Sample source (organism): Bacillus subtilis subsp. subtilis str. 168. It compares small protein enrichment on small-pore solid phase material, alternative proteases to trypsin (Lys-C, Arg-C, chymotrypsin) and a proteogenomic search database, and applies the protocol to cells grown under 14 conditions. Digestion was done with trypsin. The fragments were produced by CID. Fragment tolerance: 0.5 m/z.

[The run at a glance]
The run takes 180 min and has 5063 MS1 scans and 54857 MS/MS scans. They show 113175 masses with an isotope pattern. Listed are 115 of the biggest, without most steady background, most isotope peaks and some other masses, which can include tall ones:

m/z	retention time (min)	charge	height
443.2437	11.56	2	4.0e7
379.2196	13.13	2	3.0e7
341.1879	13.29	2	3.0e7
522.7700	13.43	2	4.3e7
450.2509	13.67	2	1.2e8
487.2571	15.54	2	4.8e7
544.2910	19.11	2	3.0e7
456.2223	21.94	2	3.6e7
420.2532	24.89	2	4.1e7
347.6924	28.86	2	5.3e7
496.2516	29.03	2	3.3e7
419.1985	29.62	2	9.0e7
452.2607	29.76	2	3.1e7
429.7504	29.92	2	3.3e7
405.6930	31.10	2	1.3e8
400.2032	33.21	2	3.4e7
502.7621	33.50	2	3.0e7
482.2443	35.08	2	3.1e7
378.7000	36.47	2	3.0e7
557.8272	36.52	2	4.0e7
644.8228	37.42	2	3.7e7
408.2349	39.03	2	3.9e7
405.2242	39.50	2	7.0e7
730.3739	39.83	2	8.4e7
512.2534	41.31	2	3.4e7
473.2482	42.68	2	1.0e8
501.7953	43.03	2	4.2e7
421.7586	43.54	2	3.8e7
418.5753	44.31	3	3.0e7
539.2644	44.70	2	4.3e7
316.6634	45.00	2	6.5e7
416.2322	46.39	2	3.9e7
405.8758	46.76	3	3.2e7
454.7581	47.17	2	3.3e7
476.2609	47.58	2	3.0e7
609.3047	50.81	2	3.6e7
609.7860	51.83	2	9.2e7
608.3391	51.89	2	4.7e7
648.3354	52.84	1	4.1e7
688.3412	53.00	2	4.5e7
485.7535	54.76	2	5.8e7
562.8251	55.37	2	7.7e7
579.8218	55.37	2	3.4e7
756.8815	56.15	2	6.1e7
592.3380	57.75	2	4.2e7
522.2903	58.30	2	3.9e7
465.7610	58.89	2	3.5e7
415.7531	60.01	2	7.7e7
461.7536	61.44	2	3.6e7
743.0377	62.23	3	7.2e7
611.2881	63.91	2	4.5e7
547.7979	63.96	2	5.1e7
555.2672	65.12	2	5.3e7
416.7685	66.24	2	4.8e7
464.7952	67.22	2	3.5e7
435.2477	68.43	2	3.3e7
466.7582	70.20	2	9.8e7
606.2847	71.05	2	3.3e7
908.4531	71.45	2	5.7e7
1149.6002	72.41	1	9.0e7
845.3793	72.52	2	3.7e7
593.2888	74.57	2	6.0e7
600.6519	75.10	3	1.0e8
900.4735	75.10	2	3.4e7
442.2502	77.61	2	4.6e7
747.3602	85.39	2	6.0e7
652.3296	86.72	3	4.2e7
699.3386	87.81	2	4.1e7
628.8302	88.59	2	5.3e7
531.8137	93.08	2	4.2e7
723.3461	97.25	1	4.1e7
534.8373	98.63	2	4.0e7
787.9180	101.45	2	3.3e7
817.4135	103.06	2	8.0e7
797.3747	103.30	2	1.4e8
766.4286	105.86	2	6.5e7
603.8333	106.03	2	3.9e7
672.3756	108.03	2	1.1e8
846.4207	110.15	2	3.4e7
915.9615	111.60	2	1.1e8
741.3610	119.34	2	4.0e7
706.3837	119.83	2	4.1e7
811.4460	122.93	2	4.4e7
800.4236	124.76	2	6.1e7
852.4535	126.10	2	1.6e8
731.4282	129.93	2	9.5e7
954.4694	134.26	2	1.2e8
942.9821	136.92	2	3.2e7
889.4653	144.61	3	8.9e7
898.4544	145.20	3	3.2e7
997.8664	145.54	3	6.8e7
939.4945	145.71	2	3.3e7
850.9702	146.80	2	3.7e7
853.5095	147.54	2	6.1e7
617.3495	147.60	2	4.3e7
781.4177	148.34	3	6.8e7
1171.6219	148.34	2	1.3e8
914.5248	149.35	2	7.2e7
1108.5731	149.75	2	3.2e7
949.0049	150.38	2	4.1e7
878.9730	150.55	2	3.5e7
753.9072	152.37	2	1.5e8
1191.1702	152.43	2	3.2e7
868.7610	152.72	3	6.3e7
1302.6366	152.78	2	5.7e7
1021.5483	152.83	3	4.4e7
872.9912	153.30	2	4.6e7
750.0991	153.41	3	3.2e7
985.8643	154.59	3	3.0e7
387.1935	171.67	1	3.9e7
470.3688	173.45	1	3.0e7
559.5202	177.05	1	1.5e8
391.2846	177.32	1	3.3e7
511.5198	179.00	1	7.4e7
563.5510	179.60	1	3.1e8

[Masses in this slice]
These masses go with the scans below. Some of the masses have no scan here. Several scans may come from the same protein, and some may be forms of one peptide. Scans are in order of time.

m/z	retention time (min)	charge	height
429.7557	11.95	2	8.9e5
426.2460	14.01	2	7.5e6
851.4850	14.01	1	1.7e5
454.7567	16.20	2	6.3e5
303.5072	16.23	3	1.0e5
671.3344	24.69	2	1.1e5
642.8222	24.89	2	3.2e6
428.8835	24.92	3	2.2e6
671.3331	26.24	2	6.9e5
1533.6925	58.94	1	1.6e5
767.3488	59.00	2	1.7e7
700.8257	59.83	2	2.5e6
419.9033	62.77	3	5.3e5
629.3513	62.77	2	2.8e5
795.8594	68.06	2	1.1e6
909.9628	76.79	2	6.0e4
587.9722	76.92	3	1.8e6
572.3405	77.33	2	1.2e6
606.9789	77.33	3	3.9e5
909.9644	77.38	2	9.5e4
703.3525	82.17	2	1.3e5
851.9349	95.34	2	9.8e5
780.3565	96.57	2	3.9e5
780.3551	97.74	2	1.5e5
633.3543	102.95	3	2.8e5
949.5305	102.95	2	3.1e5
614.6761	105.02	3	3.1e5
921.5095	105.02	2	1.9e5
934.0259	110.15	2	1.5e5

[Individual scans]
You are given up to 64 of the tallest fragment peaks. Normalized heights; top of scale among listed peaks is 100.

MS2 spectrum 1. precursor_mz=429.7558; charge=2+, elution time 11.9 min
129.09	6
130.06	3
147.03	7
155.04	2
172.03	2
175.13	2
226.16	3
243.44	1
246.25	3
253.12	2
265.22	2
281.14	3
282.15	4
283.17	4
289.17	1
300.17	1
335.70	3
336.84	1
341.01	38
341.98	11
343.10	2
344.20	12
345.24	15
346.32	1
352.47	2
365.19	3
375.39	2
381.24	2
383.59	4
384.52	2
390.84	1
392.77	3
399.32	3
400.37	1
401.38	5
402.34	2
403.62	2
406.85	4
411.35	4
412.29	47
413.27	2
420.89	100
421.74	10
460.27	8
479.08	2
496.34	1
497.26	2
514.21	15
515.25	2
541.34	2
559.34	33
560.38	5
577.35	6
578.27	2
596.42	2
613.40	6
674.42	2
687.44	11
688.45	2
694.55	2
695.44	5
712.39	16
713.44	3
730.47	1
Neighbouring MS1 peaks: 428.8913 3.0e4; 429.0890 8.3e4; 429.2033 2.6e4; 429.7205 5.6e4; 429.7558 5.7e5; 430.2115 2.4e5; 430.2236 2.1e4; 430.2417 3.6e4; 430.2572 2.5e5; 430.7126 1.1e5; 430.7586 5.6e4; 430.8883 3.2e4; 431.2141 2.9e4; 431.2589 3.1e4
Peak identities: 129.09 [y1-H2O] | 147.03 [y1] | 246.25 [y2] | 282.15 [b3-H2O] | 344.20 [y6++] | 345.24 [y3] | 399.32 [b4] | 401.38 [y7++] | 420.89 [parent-H2O++] | 460.27 [y4] | 497.26 [b5-NH3] | 514.21 [b5] | 515.25 [b5 isotope] | 541.34 [y5-H2O] | 559.34 [y5] | 560.38 [y5 isotope] | 613.40 [b6] | 687.44 [y6] | 688.45 [y6 isotope] | 695.44 [b7-NH3] | 712.39 [b7] | 713.44 [b7 isotope]
Proposed peptide: GNKVDVVK
Confidence in the match: 99%
Source protein: Dihydrolipoyl dehydrogenase (pdhD, P21880)

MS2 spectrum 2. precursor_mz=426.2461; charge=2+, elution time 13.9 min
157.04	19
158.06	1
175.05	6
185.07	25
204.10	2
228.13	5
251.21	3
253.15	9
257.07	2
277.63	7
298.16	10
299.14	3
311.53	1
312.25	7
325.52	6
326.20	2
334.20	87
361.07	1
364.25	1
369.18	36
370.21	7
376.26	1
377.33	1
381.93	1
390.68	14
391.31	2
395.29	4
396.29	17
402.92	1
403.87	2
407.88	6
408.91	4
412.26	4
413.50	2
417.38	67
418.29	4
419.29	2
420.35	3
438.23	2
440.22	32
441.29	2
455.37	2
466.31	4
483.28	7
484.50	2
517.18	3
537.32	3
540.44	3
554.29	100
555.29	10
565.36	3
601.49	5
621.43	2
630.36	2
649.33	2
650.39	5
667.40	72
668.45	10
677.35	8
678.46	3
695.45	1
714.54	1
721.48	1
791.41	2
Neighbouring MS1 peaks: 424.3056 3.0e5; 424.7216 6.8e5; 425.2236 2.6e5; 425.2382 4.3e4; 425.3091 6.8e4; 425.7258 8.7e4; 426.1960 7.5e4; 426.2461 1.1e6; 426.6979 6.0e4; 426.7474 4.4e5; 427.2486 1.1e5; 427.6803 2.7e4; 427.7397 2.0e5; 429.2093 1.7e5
Peak identities: 157.04 [y1-H2O or a2] | 175.05 [y1] | 185.07 [b2] | 277.63 [y5++] | 298.16 [b3] | 312.25 [y2] | 334.20 [y6++] | 369.18 [y3] | 370.21 [y3 isotope] | 390.68 [y7++] | 395.29 [b4-NH3] | 412.26 [b4] | 417.38 [parent-H2O++] | 440.22 [y4] | 441.29 [y4 isotope] | 466.31 [b5-NH3] | 483.28 [b5] | 537.32 [y5-NH3] | 540.44 [b6] | 554.29 [y5] | 555.29 [y5 isotope] | 650.39 [y6-NH3] | 667.40 [y6] | 668.45 [y6 isotope] | 677.35 [b7] | 678.46 [b7 isotope]
Proposed peptide: ALINAGHR
Confidence in the match: 99%
Source protein: Dihydrolipoyl dehydrogenase (pdhD, P21880)

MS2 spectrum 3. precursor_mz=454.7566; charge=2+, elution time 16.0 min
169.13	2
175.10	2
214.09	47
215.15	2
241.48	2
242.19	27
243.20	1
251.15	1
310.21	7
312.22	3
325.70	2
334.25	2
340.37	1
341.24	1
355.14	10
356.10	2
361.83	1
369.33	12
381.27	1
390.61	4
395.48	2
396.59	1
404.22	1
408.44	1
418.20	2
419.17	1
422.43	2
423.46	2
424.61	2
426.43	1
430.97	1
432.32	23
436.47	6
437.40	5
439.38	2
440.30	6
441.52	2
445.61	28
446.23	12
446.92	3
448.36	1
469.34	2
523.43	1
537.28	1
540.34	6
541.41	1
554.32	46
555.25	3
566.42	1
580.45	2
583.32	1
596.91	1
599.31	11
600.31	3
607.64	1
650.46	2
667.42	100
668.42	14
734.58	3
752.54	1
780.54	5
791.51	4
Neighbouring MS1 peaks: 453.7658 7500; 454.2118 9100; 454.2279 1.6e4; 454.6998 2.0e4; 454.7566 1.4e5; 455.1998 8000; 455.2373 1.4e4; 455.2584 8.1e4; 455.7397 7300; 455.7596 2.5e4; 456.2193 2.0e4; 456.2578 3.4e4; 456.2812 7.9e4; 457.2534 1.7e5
Relative to scan 2, the neutral mass is about 57.02 Da heavier. Recurring here: that scan's y1, y2, y3, y4, y5, y6 and y6++. Moved by the same mass: scan 2's b2 to 242.19, b3 to 355.14, b4 to 469.34, b5 to 540.34, b7 to 734.58.
Peak identities: 175.10 [y1] | 214.09 [a2] | 242.19 [b2] | 312.22 [y2] | 334.25 [y6++] | 355.14 [b3] | 356.10 [b3 isotope] | 369.33 [y3] | 440.30 [y4] | 445.61 [parent-H2O++] | 469.34 [b4] | 540.34 [b5] | 541.41 [b5 isotope] | 554.32 [y5] | 555.25 [y5 isotope] | 650.46 [y6-NH3] | 667.42 [y6] | 668.42 [y6 isotope] | 734.58 [b7] | 780.54 [y7]
Proposed peptide: [Carbamidomethyl]-ALINAGHR
Confidence in the match: 85%
Runners-up: other (15%)
Source protein: Dihydrolipoyl dehydrogenase (pdhD, P21880)

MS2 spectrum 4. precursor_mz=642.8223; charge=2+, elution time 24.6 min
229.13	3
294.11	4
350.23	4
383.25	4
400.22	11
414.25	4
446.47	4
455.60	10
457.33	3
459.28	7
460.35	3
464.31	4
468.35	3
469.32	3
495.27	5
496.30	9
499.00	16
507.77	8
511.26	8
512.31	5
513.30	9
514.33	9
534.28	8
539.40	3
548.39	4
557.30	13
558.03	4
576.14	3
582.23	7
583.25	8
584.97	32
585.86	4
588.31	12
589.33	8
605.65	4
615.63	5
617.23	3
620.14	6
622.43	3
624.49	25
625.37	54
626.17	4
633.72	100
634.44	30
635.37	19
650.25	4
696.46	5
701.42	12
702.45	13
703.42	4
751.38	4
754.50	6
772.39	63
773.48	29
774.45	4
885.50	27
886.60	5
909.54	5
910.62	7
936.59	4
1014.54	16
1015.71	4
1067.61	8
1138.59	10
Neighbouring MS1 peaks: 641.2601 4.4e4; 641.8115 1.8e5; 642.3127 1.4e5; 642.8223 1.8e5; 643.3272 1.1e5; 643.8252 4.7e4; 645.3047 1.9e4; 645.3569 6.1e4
Peak identities: 383.25 [b4-NH3] | 400.22 [b4] | 495.27 [b5-H2O] | 496.30 [b5-NH3] | 499.00 [y9-H2O++] | 507.77 [y9++] | 513.30 [b5] | 534.28 [y5] | 557.30 [y10++] | 633.72 [parent-H2O++] | 635.37 [y6] | 650.25 [b6] | 751.38 [b7] | 772.39 [y7] | 773.48 [y7 isotope] | 885.50 [y8] | 886.60 [y8 isotope] | 936.59 [b9] | 1014.54 [y9] | 1015.71 [y9 isotope] | 1067.61 [b10] | 1138.59 [b11]
Proposed peptide: GNVEIHTNAMAK
Confidence in the match: 99%
Source protein: Dihydrolipoyl dehydrogenase (pdhD, P21880)

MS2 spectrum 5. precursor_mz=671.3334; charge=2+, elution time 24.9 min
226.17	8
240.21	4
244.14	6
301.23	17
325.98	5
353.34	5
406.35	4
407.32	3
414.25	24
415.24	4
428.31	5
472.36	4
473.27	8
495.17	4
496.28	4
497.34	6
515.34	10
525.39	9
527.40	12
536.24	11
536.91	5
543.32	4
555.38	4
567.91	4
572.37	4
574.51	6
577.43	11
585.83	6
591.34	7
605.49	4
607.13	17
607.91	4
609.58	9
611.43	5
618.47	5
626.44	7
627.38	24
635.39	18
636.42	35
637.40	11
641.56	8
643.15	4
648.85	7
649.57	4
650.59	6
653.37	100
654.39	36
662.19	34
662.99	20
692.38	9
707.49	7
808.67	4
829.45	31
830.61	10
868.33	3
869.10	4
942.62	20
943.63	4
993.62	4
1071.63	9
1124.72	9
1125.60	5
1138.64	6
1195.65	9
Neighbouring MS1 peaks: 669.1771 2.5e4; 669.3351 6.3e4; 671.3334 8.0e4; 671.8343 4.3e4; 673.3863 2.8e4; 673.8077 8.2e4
Relative to scan 4, this peptide measures about 57.02 Da heavier. The peaks in common include that scan's y6. Moved by the same mass: scan 4's b6 to 707.49, b9 to 993.62, b10 to 1124.72, b11 to 1195.65, y7 to 829.45.
Peak identities: 496.28 [b5-NH3] | 527.40 [y9-H2O++] | 536.24 [y9++] | 618.47 [y6-NH3] | 635.39 [y6] | 662.19 [parent-H2O++] | 707.49 [b6] | 829.45 [y7] | 830.61 [y7 isotope] | 942.62 [y8] | 943.63 [y8 isotope] | 993.62 [b9] | 1071.63 [y9] | 1124.72 [b10] | 1125.60 [b10 isotope] | 1195.65 [b11]
Proposed peptide: GNVEIH[Carbamidomethyl]TNAMAK
Confidence in the match: 65%
Runners-up: GNVEIHTNAM[Carbamidomethyl]AK (5%); other (30%)
The site of the modification is ambiguous.
Source protein: Dihydrolipoyl dehydrogenase (pdhD, P21880), if the peptide is right

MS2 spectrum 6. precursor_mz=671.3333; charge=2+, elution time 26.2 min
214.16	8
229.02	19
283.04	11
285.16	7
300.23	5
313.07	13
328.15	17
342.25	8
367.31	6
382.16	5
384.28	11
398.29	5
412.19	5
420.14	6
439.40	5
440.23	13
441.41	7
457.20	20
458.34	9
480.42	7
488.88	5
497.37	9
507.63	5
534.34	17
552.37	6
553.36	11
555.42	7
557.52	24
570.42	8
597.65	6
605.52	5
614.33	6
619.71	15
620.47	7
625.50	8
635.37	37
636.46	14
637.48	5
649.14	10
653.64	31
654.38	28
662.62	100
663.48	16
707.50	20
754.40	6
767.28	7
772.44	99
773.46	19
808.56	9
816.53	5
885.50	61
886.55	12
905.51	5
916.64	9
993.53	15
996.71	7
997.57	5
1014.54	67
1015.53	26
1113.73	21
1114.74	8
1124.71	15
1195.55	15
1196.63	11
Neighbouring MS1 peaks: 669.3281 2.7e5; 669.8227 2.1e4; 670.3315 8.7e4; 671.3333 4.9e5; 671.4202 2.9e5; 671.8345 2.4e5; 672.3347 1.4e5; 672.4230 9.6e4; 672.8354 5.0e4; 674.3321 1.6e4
Relative to scan 4, the neutral mass is about 57.02 Da heavier. The peaks in common include that scan's y5, y6, y7, y8, y9 and y10++. Moved by the same mass: scan 4's b4 to 457.20, b5 to 570.42, b6 to 707.50, b7 to 808.56, b9 to 993.53.
Peak identities: 229.02 [b2] | 300.23 [a3] | 328.15 [b3] | 420.14 [y4] | 440.23 [b4-NH3] | 457.20 [b4] | 458.34 [b4 isotope] | 497.37 [b9++] | 534.34 [y5] | 552.37 [b5-H2O] | 553.36 [b5-NH3] | 557.52 [y10++] | 570.42 [b5] | 614.33 [y11++] | 635.37 [y6] | 636.46 [y6 isotope] | 662.62 [parent-H2O++] | 707.50 [b6] | 754.40 [y7-H2O] | 772.44 [y7] | 773.46 [y7 isotope] | 808.56 [b7] | 885.50 [y8] | 886.55 [y8 isotope] | 905.51 [b8-NH3] | 993.53 [b9] | 1014.54 [y9] | 1015.53 [y9 isotope] | 1113.73 [y10] | 1114.74 [y10 isotope] | 1124.71 [b10] | 1195.55 [b11] | 1196.63 [b11 isotope]
Proposed peptide: [Carbamidomethyl]-GNVEIHTNAMAK
Confidence in the match: 75%
Runners-up: other (25%)
Source protein: Dihydrolipoyl dehydrogenase (pdhD, P21880), if the peptide is right

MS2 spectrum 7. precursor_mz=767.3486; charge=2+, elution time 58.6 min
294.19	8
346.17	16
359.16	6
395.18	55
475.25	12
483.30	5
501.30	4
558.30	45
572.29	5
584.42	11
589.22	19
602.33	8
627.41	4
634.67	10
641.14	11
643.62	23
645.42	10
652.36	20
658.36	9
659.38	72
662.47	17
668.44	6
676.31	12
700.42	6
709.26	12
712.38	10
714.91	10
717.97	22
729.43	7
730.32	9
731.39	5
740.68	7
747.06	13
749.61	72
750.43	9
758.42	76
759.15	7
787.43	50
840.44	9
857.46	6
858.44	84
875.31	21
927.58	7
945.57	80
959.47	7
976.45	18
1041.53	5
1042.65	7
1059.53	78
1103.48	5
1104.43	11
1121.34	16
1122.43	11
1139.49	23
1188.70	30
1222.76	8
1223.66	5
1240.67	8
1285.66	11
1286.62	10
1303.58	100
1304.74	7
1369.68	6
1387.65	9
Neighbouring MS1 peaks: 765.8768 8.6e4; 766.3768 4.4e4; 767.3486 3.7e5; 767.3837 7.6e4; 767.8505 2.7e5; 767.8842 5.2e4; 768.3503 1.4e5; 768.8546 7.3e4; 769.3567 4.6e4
Peak identities: 294.19 [y2] | 346.17 [b3] | 395.18 [y3] | 475.25 [b4] | 558.30 [y4] | 572.29 [b5-NH3] | 589.22 [b5] | 652.36 [y11++] | 658.36 [b6-H2O] | 659.38 [y5] | 676.31 [b6] | 717.97 [y12++] | 729.43 [b7-H2O] | 730.32 [b7-NH3] | 731.39 [b7-NH3 isotope] | 758.42 [parent-H2O++] | 787.43 [y6] | 840.44 [y7-H2O] | 857.46 [b8-H2O] | 858.44 [y7] | 875.31 [b8] | 927.58 [y8-H2O] | 945.57 [y8] | 959.47 [b9-NH3] | 976.45 [b9] | 1041.53 [y9-H2O] | 1042.65 [y9-NH3] | 1059.53 [y9] | 1139.49 [b10] | 1188.70 [y10] | 1240.67 [b11] | 1285.66 [y11-H2O] | 1303.58 [y11] | 1304.74 [y11 isotope] | 1369.68 [b12-H2O] | 1387.65 [b12]
Proposed peptide: VMDENSAQTYTFK
Confidence in the match: 99%
Source protein: Dihydrolipoyl dehydrogenase (pdhD, P21880)

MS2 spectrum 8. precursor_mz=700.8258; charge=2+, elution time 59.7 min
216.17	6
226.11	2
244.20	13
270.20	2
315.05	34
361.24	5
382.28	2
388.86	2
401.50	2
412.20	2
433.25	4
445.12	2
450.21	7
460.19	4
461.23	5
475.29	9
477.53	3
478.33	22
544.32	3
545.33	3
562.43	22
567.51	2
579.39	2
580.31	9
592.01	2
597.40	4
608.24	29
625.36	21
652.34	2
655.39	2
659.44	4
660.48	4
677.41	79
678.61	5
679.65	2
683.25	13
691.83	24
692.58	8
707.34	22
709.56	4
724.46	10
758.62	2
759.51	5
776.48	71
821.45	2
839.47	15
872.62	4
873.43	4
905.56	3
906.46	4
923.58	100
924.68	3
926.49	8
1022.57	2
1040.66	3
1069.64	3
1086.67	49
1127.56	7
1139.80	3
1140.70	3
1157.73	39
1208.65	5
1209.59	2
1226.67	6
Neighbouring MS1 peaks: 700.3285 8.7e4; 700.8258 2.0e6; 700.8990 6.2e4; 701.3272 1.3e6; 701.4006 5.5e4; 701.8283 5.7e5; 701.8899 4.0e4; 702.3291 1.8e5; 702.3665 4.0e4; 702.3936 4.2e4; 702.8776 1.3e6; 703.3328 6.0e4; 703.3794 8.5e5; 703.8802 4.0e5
Peak identities: 216.17 [a2] | 226.11 [b2-H2O] | 244.20 [b2] | 315.05 [b3] | 361.24 [y3] | 388.86 [y7++] | 450.21 [a4] | 460.19 [b4-H2O] | 461.23 [b4-NH3] | 475.29 [y4] | 478.33 [b4] | 562.43 [y5] | 579.39 [y10++] | 597.40 [a5] | 625.36 [b5] | 659.44 [y6-H2O] | 677.41 [y6] | 678.61 [y6 isotope] | 691.83 [parent-H2O++] | 724.46 [b6] | 759.51 [y7-NH3] | 776.48 [y7] | 821.45 [b7-H2O] | 839.47 [b7] | 905.56 [y8-H2O] | 906.46 [y8-NH3] | 923.58 [y8] | 924.68 [y8 isotope] | 926.49 [b8] | 1022.57 [b9-H2O] | 1040.66 [b9] | 1069.64 [y9-NH3] | 1086.67 [y9] | 1127.56 [b10] | 1140.70 [y10-NH3] | 1157.73 [y10] | 1208.65 [b11-H2O] | 1226.67 [b11]
Proposed peptide: [Carbamidomethyl]-GEAYFVDSNSVR
Confidence in the match: 55%
Runners-up: GE[Carbamidomethyl]AYFVDSNSVR (10%); other (35%)
The site of the modification is ambiguous.
Source protein: Dihydrolipoyl dehydrogenase (pdhD, P21880), if the peptide is right

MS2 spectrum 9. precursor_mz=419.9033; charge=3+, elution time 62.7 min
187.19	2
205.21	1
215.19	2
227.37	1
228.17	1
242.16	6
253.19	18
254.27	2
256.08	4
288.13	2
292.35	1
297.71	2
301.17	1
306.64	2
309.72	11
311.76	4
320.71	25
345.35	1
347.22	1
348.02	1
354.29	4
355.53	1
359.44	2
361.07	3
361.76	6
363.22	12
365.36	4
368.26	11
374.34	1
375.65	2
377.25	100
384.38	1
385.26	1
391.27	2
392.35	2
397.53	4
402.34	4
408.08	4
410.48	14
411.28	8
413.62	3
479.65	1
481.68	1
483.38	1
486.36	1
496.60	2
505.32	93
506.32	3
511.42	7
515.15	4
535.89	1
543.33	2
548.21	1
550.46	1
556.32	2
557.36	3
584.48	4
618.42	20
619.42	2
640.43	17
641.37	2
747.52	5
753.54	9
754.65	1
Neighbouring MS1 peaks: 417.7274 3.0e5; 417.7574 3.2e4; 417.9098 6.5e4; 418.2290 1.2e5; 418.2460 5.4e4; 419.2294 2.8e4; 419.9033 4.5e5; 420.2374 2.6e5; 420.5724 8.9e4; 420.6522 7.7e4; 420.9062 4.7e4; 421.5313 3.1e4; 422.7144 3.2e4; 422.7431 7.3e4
Peak identities: 253.19 [y4++] | 309.72 [y5++] | 311.76 [b6-H2O++] | 320.71 [b6++] | 368.26 [b7-H2O++] | 377.25 [b7++] | 505.32 [y4] | 506.32 [y4 isotope] | 511.42 [b5] | 556.32 [b10++] | 557.36 [y9++] | 618.42 [y5] | 619.42 [y5 isotope] | 640.43 [b6] | 641.37 [b6 isotope] | 747.52 [y6] | 753.54 [b7] | 754.65 [b7 isotope]
Proposed peptide: GSRPIELPNFK
Confidence in the match: 99%
Source protein: Dihydrolipoyl dehydrogenase (pdhD, P21880)

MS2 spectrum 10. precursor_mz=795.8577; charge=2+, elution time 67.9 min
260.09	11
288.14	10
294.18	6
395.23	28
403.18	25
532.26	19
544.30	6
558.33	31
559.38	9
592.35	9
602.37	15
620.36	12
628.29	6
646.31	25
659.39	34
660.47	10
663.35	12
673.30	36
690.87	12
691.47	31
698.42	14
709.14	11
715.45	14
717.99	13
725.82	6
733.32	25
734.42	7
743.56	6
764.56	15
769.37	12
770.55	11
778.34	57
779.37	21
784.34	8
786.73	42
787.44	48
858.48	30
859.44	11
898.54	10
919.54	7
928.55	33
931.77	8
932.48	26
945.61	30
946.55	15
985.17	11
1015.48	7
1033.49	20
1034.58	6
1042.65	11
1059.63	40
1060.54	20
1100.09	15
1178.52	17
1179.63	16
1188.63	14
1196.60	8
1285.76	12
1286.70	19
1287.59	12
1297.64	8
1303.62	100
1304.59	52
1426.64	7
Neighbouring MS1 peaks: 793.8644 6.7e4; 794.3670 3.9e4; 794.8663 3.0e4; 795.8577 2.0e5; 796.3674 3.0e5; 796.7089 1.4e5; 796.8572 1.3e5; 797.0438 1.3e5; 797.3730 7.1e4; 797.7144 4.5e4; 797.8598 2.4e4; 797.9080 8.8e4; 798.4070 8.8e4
Relative to scan 7, this peptide measures about 57.02 Da heavier. The peaks in common include scan 7's y5, y6, y7, y8, y9, y10, y11 and y12++. Moved by the same mass: that scan's b3 to 403.18, b4 to 532.26, b5 to 646.31, b6 to 733.32, b8 to 932.48.
Peak identities: 260.09 [a2] | 288.14 [b2] | 294.18 [y2] | 395.23 [y3] | 403.18 [b3] | 532.26 [b4] | 558.33 [y4] | 559.38 [y4 isotope] | 628.29 [b5-H2O] | 646.31 [b5] | 659.39 [y5] | 660.47 [y5 isotope] | 717.99 [y12++] | 733.32 [b6] | 734.42 [b6 isotope] | 786.73 [parent-H2O++] | 787.44 [y6] | 858.48 [y7] | 859.44 [y7 isotope] | 932.48 [b8] | 945.61 [y8] | 946.55 [y8 isotope] | 1015.48 [b9-H2O] | 1033.49 [b9] | 1034.58 [b9 isotope] | 1059.63 [y9] | 1060.54 [y9 isotope] | 1178.52 [b10-H2O] | 1188.63 [y10] | 1196.60 [b10] | 1297.64 [b11] | 1303.62 [y11] | 1304.59 [y11 isotope] | 1426.64 [b12-H2O]
Proposed peptide: [Carbamidomethyl]-VMDENSAQTYTFK
Confidence in the match: 85%
Runners-up: other (15%)
Source protein: Dihydrolipoyl dehydrogenase (pdhD, P21880)

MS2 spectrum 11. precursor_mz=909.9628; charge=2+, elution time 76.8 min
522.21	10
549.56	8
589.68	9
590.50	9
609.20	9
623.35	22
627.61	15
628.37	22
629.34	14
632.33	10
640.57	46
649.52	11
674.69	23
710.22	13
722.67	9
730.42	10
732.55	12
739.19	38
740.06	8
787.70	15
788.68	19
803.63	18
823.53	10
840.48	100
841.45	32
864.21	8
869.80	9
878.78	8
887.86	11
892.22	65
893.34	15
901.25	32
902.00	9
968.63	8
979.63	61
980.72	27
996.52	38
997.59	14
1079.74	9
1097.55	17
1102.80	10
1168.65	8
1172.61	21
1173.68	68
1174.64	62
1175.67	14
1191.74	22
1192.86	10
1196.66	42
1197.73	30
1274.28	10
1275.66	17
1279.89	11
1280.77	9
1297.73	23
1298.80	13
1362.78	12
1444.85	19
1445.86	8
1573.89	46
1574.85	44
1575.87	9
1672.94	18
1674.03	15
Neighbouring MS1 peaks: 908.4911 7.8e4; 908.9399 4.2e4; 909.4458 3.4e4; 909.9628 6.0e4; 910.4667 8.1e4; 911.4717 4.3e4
Peak identities: 549.56 [b10++] | 623.35 [y5] | 628.37 [b5] | 649.52 [b12++] | 674.69 [y12++] | 739.19 [y13++] | 787.70 [b14++] | 803.63 [y14++] | 823.53 [y7] | 840.48 [b7] | 841.45 [b7 isotope] | 901.25 [parent-H2O++] | 979.63 [y9] | 980.72 [y9 isotope] | 996.52 [b9] | 997.59 [b9 isotope] | 1097.55 [b10] | 1168.65 [a11] | 1191.74 [y11] | 1192.86 [y11 isotope] | 1196.66 [b11] | 1197.73 [b11 isotope] | 1297.73 [b12] | 1298.80 [b12 isotope] | 1444.85 [b13] | 1445.86 [b13 isotope] | 1573.89 [b14] | 1574.85 [b14 isotope] | 1672.94 [b15] | 1674.03 [b15 isotope]
Proposed peptide: [Carbamidomethyl]-GVEERPDGVTVTFEVK
Confidence in the match: 70%
Runners-up: other (30%)
Source protein: Dihydrolipoyl dehydrogenase (pdhD, P21880), if the peptide is right

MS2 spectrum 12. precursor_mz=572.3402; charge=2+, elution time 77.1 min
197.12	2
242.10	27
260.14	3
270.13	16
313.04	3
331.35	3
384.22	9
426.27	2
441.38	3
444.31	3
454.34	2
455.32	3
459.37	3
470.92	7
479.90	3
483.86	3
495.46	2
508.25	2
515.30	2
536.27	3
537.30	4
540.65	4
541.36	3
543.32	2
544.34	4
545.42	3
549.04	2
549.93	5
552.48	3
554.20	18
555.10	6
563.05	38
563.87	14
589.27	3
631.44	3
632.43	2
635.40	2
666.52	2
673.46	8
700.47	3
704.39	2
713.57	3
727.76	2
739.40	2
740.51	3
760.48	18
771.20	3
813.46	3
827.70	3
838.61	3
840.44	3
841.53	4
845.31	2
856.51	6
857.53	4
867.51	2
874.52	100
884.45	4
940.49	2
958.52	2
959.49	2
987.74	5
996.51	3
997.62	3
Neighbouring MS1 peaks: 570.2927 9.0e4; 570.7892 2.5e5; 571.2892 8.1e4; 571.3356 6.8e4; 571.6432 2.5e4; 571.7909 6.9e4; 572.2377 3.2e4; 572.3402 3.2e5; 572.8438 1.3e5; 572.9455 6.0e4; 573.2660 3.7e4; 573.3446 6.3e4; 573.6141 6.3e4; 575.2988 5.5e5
Peak identities: 242.10 [a2 or y2-H2O] | 260.14 [y2] | 270.13 [b2] | 331.35 [y3] | 384.22 [b3] | 426.27 [y4-H2O] | 444.31 [y4] | 544.34 [a5] | 554.20 [b5-H2O] | 555.10 [b5-H2O isotope] | 563.05 [parent-H2O++] | 673.46 [y7] | 700.47 [b7] | 760.48 [y8] | 813.46 [b8] | 874.52 [y9] | 884.45 [b9] | 987.74 [y10] | 997.62 [b10]
Proposed peptide: [Carbamidomethyl]-VLNSTGALALK
Confidence in the match: 80%
Runners-up: other (20%)
Source protein: Dihydrolipoyl dehydrogenase (pdhD, P21880), if the peptide is right

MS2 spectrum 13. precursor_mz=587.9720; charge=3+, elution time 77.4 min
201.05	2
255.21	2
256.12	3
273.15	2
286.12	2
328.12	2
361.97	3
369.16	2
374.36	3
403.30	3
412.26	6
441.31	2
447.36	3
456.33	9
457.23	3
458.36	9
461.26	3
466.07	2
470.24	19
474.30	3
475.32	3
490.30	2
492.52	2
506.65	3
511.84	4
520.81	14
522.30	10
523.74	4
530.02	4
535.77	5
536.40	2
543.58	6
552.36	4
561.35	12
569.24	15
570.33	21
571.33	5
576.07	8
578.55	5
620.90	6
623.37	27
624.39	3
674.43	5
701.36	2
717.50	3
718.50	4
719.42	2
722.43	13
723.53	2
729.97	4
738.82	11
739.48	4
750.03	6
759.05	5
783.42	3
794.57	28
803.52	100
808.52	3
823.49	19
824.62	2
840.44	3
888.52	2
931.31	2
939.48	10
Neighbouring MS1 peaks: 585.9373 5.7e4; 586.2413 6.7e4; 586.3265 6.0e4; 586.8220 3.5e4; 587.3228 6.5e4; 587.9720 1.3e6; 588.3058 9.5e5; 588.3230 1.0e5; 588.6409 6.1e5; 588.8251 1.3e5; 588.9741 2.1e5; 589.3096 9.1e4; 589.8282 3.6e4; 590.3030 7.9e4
Peak identities: 286.12 [b3] | 470.24 [b9++] | 490.30 [y9++] | 520.81 [b10++] | 522.30 [y4] | 561.35 [b11-H2O++] | 569.24 [y15+++] | 570.33 [b11++] | 620.90 [b12++] | 623.37 [y5] | 624.39 [y5 isotope] | 674.43 [y12++] | 722.43 [y6] | 723.53 [y6 isotope] | 738.82 [y13++] | 759.05 [b14++] | 783.42 [b7] | 794.57 [y14-H2O++] | 803.52 [y14++] | 808.52 [b15++] | 823.49 [y7] | 824.62 [y7 isotope] | 840.44 [b8] | 939.48 [b9]
Proposed peptide: GVEERPDGVTVTFEVK
Confidence in the match: 99%
Source protein: Dihydrolipoyl dehydrogenase (pdhD, P21880)

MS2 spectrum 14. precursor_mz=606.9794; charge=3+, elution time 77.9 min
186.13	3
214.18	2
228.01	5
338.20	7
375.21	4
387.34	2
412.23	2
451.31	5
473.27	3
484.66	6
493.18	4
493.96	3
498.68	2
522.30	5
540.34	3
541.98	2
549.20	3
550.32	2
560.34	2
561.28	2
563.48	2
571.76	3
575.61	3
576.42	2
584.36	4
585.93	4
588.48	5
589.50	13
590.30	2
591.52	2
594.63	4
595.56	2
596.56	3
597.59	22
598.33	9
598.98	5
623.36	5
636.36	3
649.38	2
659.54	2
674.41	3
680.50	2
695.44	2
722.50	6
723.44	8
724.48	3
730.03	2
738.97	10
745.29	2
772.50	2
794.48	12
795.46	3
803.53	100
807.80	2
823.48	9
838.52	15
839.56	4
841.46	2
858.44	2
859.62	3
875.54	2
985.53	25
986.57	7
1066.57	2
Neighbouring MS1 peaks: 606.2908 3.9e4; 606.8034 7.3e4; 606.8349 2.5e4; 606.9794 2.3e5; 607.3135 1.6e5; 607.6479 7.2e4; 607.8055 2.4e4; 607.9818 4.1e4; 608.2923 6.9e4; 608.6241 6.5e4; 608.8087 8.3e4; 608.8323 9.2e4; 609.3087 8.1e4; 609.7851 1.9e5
Compared with scan 13, the neutral mass is about 57.02 Da heavier. Shared peaks include scan 13's y4, y5, y6, y7, y12++, y13++ and y14++. Moved by the same mass, divided by the ion's charge: scan 13's b11++ to 598.98.
Peak identities: 186.13 [a2] | 214.18 [b2] | 375.21 [y3] | 522.30 [y4] | 596.56 [y11++] | 598.98 [b11++] | 623.36 [y5] | 674.41 [y12++] | 722.50 [y6] | 738.97 [y13++] | 794.48 [y14-H2O++] | 803.53 [y14++] | 823.48 [y7]
Proposed peptide: [Carbamidomethyl]-GVEERPDGVTVTFEVK
Confidence in the match: 65%
Runners-up: other (35%)
Source protein: Dihydrolipoyl dehydrogenase (pdhD, P21880), if the peptide is right

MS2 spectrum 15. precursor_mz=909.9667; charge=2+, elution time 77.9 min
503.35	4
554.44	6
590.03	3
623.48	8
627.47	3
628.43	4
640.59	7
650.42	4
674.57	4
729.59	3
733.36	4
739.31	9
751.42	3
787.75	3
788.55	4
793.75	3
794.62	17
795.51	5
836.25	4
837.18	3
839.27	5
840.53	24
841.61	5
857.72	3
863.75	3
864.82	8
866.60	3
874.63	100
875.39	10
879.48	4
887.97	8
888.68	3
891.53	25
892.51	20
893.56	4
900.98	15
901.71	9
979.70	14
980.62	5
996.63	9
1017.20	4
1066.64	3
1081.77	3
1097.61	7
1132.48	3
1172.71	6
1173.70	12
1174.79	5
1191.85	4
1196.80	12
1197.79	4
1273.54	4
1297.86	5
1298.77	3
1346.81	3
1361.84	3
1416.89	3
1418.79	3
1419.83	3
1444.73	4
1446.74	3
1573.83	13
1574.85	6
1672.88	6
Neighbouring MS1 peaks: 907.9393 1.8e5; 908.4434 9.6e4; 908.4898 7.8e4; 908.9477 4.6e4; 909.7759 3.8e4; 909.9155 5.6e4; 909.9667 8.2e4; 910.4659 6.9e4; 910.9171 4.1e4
Against scan 13, the neutral mass is about 57.02 Da heavier. The peaks in common include scan 13's y5, y12++ and y13++. Moved by the same mass: scan 13's b7 to 840.53, b9 to 996.63.
Peak identities: 623.48 [y5] | 628.43 [b5] | 674.57 [y12++] | 739.31 [y13++] | 794.62 [y14-H2O++] | 840.53 [b7] | 841.61 [b7 isotope] | 879.48 [b8-H2O] | 900.98 [parent-H2O++] | 979.70 [y9] | 980.62 [y9 isotope] | 996.63 [b9] | 1097.61 [b10] | 1173.70 [y11-H2O] | 1191.85 [y11] | 1196.80 [b11] | 1197.79 [b11 isotope] | 1297.86 [b12] | 1298.77 [b12 isotope] | 1416.89 [a13] | 1444.73 [b13] | 1573.83 [b14] | 1574.85 [b14 isotope] | 1672.88 [b15]
Proposed peptide: [Carbamidomethyl]-GVEERPDGVTVTFEVK
Confidence in the match: 70%
Runners-up: other (30%)
Source protein: Dihydrolipoyl dehydrogenase (pdhD, P21880), if the peptide is right

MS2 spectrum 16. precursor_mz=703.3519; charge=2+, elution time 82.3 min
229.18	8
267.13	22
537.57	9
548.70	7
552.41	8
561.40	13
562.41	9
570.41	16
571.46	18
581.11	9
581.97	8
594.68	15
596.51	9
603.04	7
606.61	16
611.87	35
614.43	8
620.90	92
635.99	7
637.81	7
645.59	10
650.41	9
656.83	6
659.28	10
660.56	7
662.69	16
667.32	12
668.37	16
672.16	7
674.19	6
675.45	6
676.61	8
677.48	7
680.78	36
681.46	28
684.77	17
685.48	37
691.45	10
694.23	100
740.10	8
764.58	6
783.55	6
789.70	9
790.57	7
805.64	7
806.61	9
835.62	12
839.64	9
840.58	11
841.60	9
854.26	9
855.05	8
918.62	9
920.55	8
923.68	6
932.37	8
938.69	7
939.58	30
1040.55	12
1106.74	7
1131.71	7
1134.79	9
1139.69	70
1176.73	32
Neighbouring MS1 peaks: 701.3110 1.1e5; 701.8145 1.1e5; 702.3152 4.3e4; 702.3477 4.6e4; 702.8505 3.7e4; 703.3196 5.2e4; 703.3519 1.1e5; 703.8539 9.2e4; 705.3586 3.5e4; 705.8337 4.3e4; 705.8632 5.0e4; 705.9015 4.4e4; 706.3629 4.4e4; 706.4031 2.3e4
Against scan 13, the neutral mass is about 356.20 Da lighter. Recurring here: that scan's b7, b8, b9, b11++ and b12++. Shifted by that mass: that scan's y5 to 267.13 (y2 here).
Peak identities: 267.13 [y2] | 570.41 [b11++] | 571.46 [b5] | 620.90 [b12++] | 650.41 [b6-H2O] | 668.37 [b6] | 694.23 [parent-H2O++] | 783.55 [b7] | 835.62 [y8] | 840.58 [b8] | 939.58 [b9] | 1040.55 [b10] | 1139.69 [b11]
Proposed peptide: GVEERPDGVTVTF
Confidence in the match: 99%
Source protein: Dihydrolipoyl dehydrogenase (pdhD, P21880)

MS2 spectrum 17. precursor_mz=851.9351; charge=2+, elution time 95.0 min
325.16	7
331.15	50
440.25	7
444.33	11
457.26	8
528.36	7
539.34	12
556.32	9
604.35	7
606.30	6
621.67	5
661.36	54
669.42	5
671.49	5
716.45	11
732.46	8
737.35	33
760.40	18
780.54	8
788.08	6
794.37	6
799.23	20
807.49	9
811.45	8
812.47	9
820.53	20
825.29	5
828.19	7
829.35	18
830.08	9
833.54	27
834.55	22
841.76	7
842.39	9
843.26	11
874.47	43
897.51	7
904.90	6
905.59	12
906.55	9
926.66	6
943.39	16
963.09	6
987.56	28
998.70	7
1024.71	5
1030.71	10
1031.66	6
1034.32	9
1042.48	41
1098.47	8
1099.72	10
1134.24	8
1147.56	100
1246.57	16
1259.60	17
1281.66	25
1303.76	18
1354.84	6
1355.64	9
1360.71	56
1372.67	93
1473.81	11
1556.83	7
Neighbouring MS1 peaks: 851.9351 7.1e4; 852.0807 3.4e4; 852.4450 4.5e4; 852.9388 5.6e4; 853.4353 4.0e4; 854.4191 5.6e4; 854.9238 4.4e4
Peak identities: 325.16 [b3-H2O] | 331.15 [y3] | 440.25 [b5-NH3] | 444.33 [y4] | 457.26 [b5] | 528.36 [a6] | 556.32 [b6] | 604.35 [y5] | 661.36 [y6] | 716.45 [b7] | 737.35 [y14++] | 760.40 [y7] | 788.08 [y15++] | 811.45 [b8-H2O] | 829.35 [b8] | 843.26 [parent-H2O++] | 874.47 [y8] | 943.39 [b9] | 987.56 [y9] | 1042.48 [b10] | 1147.56 [y10] | 1246.57 [y11] | 1259.60 [b12] | 1303.76 [y12] | 1355.64 [b13-NH3] | 1360.71 [y13] | 1372.67 [b13] | 1473.81 [y14]
Proposed peptide: [Carbamidomethyl]-ATLGGVC[Carbamidomethyl]LNVGC[Carbamidomethyl]IPSK
Confidence in the match: 75%
Runners-up: other (25%)
Source protein: Dihydrolipoyl dehydrogenase (pdhD, P21880), if the peptide is right

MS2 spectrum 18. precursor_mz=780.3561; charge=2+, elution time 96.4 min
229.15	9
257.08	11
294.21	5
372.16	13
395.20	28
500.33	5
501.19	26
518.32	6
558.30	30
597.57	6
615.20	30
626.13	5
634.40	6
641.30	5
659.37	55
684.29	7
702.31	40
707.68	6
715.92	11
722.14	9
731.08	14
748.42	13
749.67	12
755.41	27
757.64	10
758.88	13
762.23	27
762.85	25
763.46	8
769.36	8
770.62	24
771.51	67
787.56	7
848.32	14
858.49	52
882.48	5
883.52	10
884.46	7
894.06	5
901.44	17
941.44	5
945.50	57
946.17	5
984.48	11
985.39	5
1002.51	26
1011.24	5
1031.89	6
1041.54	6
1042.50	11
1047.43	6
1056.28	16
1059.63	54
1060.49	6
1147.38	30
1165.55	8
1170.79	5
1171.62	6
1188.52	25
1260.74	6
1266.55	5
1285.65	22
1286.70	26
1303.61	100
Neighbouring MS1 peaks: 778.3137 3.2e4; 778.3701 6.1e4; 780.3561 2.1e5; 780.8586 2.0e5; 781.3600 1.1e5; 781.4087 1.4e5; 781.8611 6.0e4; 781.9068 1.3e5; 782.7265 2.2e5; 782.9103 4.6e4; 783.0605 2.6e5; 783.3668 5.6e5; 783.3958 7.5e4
Compared with scan 7, the neutral mass is about 26.01 Da heavier. Recurring here: scan 7's y4, y5, y6, y7, y8, y9, y10 and y11. Shifted by that mass: scan 7's b3 to 372.16, b4 to 501.19, b5 to 615.20, b6 to 702.31, b8 to 901.44.
Peak identities: 229.15 [a2] | 257.08 [b2] | 294.21 [y2] | 372.16 [b3] | 395.20 [y3] | 501.19 [b4] | 558.30 [y4] | 615.20 [b5] | 641.30 [y5-H2O] | 659.37 [y5] | 684.29 [b6-H2O] | 702.31 [b6] | 755.41 [b7-H2O] | 769.36 [y6-H2O] | 771.51 [parent-H2O++] | 787.56 [y6] | 858.49 [y7] | 901.44 [b8] | 945.50 [y8] | 984.48 [b9-H2O] | 1002.51 [b9] | 1041.54 [y9-H2O] | 1042.50 [y9-NH3] | 1059.63 [y9] | 1060.49 [y9 isotope] | 1165.55 [b10] | 1171.62 [y10-NH3] | 1188.52 [y10] | 1266.55 [b11] | 1285.65 [y11-H2O] | 1303.61 [y11]
Proposed peptide: [Delta:H(2)C(2)]-VMDENSAQTYTFK
Confidence in the match: 80%
Runners-up: other (20%)
Source protein: Dihydrolipoyl dehydrogenase (pdhD, P21880), if the peptide is right

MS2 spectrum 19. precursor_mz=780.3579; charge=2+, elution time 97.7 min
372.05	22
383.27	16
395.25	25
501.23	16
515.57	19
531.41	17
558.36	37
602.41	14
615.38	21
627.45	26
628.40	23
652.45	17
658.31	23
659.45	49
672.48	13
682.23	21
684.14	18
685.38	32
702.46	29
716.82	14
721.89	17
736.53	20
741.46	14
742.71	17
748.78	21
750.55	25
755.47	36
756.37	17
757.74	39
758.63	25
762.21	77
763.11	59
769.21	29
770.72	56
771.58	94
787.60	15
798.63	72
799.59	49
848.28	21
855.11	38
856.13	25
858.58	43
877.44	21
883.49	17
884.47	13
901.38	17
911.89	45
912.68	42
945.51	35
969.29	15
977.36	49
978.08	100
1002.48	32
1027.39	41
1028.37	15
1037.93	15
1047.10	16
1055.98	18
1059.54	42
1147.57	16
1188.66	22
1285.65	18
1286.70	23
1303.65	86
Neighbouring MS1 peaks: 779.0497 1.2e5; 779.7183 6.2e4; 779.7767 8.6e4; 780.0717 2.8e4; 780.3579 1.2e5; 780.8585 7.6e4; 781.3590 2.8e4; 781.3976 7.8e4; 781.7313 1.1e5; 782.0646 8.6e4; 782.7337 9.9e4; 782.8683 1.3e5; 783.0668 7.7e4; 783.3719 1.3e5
Against scan 7, the neutral mass is about 26.02 Da heavier. Recurring here: that scan's y5, y6, y7, y8, y9, y10, y11 and y11++. Moved by the same mass: that scan's b4 to 501.23, b5 to 615.38, b6 to 702.46, b8 to 901.38, b9 to 1002.48.
Peak identities: 395.25 [y3] | 501.23 [b4] | 558.36 [y4] | 615.38 [b5] | 652.45 [y11++] | 659.45 [y5] | 702.46 [b6] | 771.58 [parent-H2O++] | 787.60 [y6] | 858.58 [y7] | 883.49 [b8-H2O] | 901.38 [b8] | 945.51 [y8] | 1002.48 [b9] | 1059.54 [y9] | 1147.57 [b10-H2O] | 1188.66 [y10] | 1285.65 [y11-H2O] | 1303.65 [y11]
Proposed peptide: [Delta:H(2)C(2)]-VMDENSAQTYTFK
Confidence in the match: 75%
Runners-up: other (25%)
Source protein: Dihydrolipoyl dehydrogenase (pdhD, P21880), if the peptide is right

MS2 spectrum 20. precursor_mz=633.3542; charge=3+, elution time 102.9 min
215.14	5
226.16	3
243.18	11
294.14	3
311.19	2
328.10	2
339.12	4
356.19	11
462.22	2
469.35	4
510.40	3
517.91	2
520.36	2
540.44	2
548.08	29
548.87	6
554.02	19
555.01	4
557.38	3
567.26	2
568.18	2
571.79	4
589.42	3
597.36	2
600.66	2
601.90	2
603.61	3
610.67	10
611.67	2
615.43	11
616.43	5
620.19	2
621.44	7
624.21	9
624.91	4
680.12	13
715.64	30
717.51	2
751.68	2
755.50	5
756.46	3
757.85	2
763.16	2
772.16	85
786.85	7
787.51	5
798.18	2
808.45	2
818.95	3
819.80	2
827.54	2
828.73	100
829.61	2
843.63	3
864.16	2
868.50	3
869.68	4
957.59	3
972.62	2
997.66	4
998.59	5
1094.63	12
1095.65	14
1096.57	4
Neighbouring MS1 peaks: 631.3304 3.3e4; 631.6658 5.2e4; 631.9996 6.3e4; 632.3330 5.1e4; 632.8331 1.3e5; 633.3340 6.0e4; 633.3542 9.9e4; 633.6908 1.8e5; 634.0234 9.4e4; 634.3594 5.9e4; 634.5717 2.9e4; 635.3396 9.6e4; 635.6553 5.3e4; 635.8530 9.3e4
Peak identities: 215.14 [a2] | 226.16 [b2-NH3] | 243.18 [b2] | 294.14 [y2] | 356.19 [b3] | 469.35 [b4] | 540.44 [b5] | 557.38 [y9++] | 624.21 [b6-NH3] | 680.12 [y12++] | 715.64 [y13++] | 772.16 [y14++] | 828.73 [y15++] | 957.59 [y8] | 1095.65 [y9-H2O] | 1096.57 [y9-H2O isotope]
Proposed peptide: [Carbamidomethyl]-NAIIATGSRPIELPNFK
Confidence in the match: 85%
Runners-up: other (15%)
Source protein: Dihydrolipoyl dehydrogenase (pdhD, P21880)

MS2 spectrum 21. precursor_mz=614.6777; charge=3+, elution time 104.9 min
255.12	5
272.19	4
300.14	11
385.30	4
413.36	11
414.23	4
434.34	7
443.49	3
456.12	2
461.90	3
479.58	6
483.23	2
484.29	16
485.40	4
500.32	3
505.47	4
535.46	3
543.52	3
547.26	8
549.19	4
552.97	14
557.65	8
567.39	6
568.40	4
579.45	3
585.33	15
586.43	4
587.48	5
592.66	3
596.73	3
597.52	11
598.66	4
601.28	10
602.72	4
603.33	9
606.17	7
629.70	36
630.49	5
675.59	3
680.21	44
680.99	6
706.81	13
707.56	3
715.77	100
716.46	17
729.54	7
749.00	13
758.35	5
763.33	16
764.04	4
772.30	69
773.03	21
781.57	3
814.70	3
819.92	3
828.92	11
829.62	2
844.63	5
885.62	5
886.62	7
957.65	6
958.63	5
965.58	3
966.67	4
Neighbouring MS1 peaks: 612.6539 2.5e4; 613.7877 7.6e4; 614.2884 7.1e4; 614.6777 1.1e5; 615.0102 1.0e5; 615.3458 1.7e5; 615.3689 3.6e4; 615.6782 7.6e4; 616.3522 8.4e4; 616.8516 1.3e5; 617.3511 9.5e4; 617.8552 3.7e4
Compared with scan 20, the neutral mass is about 56.03 Da lighter. Recurring here: scan 20's y8, y9++, y12++, y13++, y14++ and y15++. Shifted by that mass: scan 20's b3 to 300.14, b4 to 413.36, b5 to 484.29.
Peak identities: 272.19 [a3] | 300.14 [b3] | 413.36 [b4] | 414.23 [b4 isotope] | 484.29 [b5] | 485.40 [b5 isotope] | 552.97 [y15+++] | 557.65 [y9++] | 585.33 [b6] | 586.43 [b6 isotope] | 601.28 [y10++ or y5-NH3] | 629.70 [y11++] | 680.21 [y12++] | 715.77 [y13++] | 772.30 [y14++] | 828.92 [y15++] | 885.62 [b9] | 957.65 [y8]
Proposed peptide: N[Deamidated]AIIATGSRPIELPNFK
Confidence in the match: 85%
Runners-up: other (15%)
Source protein: Dihydrolipoyl dehydrogenase (pdhD, P21880)

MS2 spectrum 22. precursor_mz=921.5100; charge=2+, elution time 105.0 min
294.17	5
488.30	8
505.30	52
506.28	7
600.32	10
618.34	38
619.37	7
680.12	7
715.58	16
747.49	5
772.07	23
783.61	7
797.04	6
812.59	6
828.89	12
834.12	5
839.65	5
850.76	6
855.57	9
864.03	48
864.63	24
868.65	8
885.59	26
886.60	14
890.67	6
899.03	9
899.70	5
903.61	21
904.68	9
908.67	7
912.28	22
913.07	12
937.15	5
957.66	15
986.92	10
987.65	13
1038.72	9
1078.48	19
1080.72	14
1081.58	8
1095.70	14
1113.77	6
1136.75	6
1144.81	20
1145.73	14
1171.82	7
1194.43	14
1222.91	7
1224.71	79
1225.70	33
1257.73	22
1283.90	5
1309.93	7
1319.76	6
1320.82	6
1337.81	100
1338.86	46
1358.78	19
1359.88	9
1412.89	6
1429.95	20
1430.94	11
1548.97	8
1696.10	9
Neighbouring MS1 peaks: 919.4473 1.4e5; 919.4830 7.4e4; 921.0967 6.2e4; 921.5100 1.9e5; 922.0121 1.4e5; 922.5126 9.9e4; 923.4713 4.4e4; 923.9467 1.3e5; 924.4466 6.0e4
The same neutral mass as scan 21, at another charge and at about the same time. Recurring here: scan 21's b9, y8, y12++, y13++ and y14++.
Peak identities: 294.17 [y2] | 488.30 [y4-NH3] | 505.30 [y4] | 506.28 [y4 isotope] | 600.32 [y5-H2O] | 618.34 [y5] | 619.37 [y5 isotope] | 680.12 [y12++] | 715.58 [y13++] | 747.49 [y6] | 772.07 [y14++] | 864.03 [y16++] | 868.65 [b9-NH3] | 885.59 [b9] | 886.60 [b9 isotope] | 957.66 [y8] | 1095.70 [b11] | 1113.77 [y9] | 1224.71 [b12] | 1225.70 [b12 isotope] | 1257.73 [y11] | 1319.76 [b13-H2O] | 1337.81 [b13] | 1338.86 [b13 isotope] | 1358.78 [y12] | 1359.88 [y12 isotope] | 1412.89 [y13-NH3] | 1429.95 [y13] | 1430.94 [y13 isotope] | 1548.97 [b15] | 1696.10 [b16]
Proposed peptide: N[Deamidated]AIIATGSRPIELPNFK
Confidence in the match: 95%
Source protein: Dihydrolipoyl dehydrogenase (pdhD, P21880)

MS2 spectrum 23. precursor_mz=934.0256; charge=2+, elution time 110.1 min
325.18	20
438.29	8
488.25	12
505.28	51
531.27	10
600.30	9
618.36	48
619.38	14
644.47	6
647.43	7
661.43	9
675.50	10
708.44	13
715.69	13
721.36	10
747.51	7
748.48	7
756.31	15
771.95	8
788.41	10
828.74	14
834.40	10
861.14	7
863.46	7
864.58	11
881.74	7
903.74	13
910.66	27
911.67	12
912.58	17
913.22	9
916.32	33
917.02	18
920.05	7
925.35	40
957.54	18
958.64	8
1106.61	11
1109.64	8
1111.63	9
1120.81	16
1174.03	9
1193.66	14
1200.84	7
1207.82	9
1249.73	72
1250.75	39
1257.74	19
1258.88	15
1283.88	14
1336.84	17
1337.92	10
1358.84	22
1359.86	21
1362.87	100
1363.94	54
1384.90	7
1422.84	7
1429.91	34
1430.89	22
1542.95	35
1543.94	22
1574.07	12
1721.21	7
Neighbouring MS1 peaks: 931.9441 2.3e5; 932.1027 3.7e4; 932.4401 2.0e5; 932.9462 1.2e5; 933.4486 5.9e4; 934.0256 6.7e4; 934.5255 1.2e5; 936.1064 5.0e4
Against scan 20, this peptide measures about 31.00 Da lighter. Recurring here: scan 20's y8, y13++, y14++ and y15++. Moved by the same mass: that scan's b3 to 325.18, b4 to 438.29.
Peak identities: 325.18 [b3] | 438.29 [b4] | 488.25 [y4-NH3] | 505.28 [y4] | 600.30 [y5-H2O] | 618.36 [y5] | 619.38 [y5 isotope] | 715.69 [y13++] | 747.51 [y6] | 771.95 [y14++] | 828.74 [y15++] | 861.14 [b16++] | 910.66 [b9] | 911.67 [b9 isotope] | 925.35 [parent-H2O++] | 957.54 [y8] | 958.64 [y8 isotope] | 1120.81 [b11] | 1200.84 [y10] | 1249.73 [b12] | 1250.75 [b12 isotope] | 1257.74 [y11] | 1258.88 [y11 isotope] | 1358.84 [y12] | 1359.86 [y12 isotope] | 1362.87 [b13] | 1363.94 [b13 isotope] | 1429.91 [y13] | 1430.89 [y13 isotope] | 1542.95 [y14] | 1543.94 [y14 isotope] | 1574.07 [b15] | 1721.21 [b16]
Proposed peptide: [Delta:H(2)C(2)]-NAIIATGSRPIELPNFK
Confidence in the match: 85%
Runners-up: other (15%)
Source protein: Dihydrolipoyl dehydrogenase (pdhD, P21880)

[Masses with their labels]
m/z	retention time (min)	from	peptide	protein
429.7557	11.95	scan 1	GNKVDVVK	pdhD
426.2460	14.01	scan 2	ALINAGHR	pdhD
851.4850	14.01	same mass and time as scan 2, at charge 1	ALINAGHR	pdhD
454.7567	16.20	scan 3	[Carbamidomethyl]-ALINAGHR	pdhD
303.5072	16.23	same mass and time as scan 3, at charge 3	[Carbamidomethyl]-ALINAGHR	pdhD
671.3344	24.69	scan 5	GNVEIH[Carbamidomethyl]TNAMAK (uncertain)	pdhD, if the peptide is right
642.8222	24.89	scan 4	GNVEIHTNAMAK	pdhD
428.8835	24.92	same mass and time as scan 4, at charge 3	GNVEIHTNAMAK	pdhD
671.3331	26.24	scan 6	[Carbamidomethyl]-GNVEIHTNAMAK (uncertain)	pdhD, if the peptide is right
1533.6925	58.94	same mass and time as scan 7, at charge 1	VMDENSAQTYTFK	pdhD
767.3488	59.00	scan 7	VMDENSAQTYTFK	pdhD
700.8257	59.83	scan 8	[Carbamidomethyl]-GEAYFVDSNSVR (uncertain)	pdhD, if the peptide is right
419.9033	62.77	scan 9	GSRPIELPNFK	pdhD
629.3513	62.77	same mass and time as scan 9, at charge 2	GSRPIELPNFK	pdhD
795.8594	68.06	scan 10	[Carbamidomethyl]-VMDENSAQTYTFK	pdhD
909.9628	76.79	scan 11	[Carbamidomethyl]-GVEERPDGVTVTFEVK (uncertain)	pdhD, if the peptide is right
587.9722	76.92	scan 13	GVEERPDGVTVTFEVK	pdhD
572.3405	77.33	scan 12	[Carbamidomethyl]-VLNSTGALALK (uncertain)	pdhD, if the peptide is right
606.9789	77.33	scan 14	[Carbamidomethyl]-GVEERPDGVTVTFEVK (uncertain)	pdhD, if the peptide is right
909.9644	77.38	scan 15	[Carbamidomethyl]-GVEERPDGVTVTFEVK (uncertain)	pdhD, if the peptide is right
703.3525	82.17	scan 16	GVEERPDGVTVTF	pdhD
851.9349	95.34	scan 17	[Carbamidomethyl]-ATLGGVC[Carbamidomethyl]LNVGC[Carbamidomethyl]IPSK (uncertain)	pdhD, if the peptide is right
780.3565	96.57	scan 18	[Delta:H(2)C(2)]-VMDENSAQTYTFK (uncertain)	pdhD, if the peptide is right
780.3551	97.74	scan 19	[Delta:H(2)C(2)]-VMDENSAQTYTFK (uncertain)	pdhD, if the peptide is right
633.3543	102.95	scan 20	[Carbamidomethyl]-NAIIATGSRPIELPNFK	pdhD
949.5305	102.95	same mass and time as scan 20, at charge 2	[Carbamidomethyl]-NAIIATGSRPIELPNFK	pdhD
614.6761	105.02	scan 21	N[Deamidated]AIIATGSRPIELPNFK	pdhD
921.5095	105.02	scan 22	N[Deamidated]AIIATGSRPIELPNFK	pdhD
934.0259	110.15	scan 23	[Delta:H(2)C(2)]-NAIIATGSRPIELPNFK	pdhD

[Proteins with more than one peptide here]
- Scans 1, 2, 3, 4, 7, 9, 10, 13, 16, 20, 21, 22 and 23: 8 peptides of Dihydrolipoyl dehydrogenase (pdhD, P21880). These scans cover residues 57-64, 109-116, 129-158 and 231-258 of its 470 residues. Scans 5, 6, 8, 11, 12, 14, 15, 17, 18 and 19 may belong here too.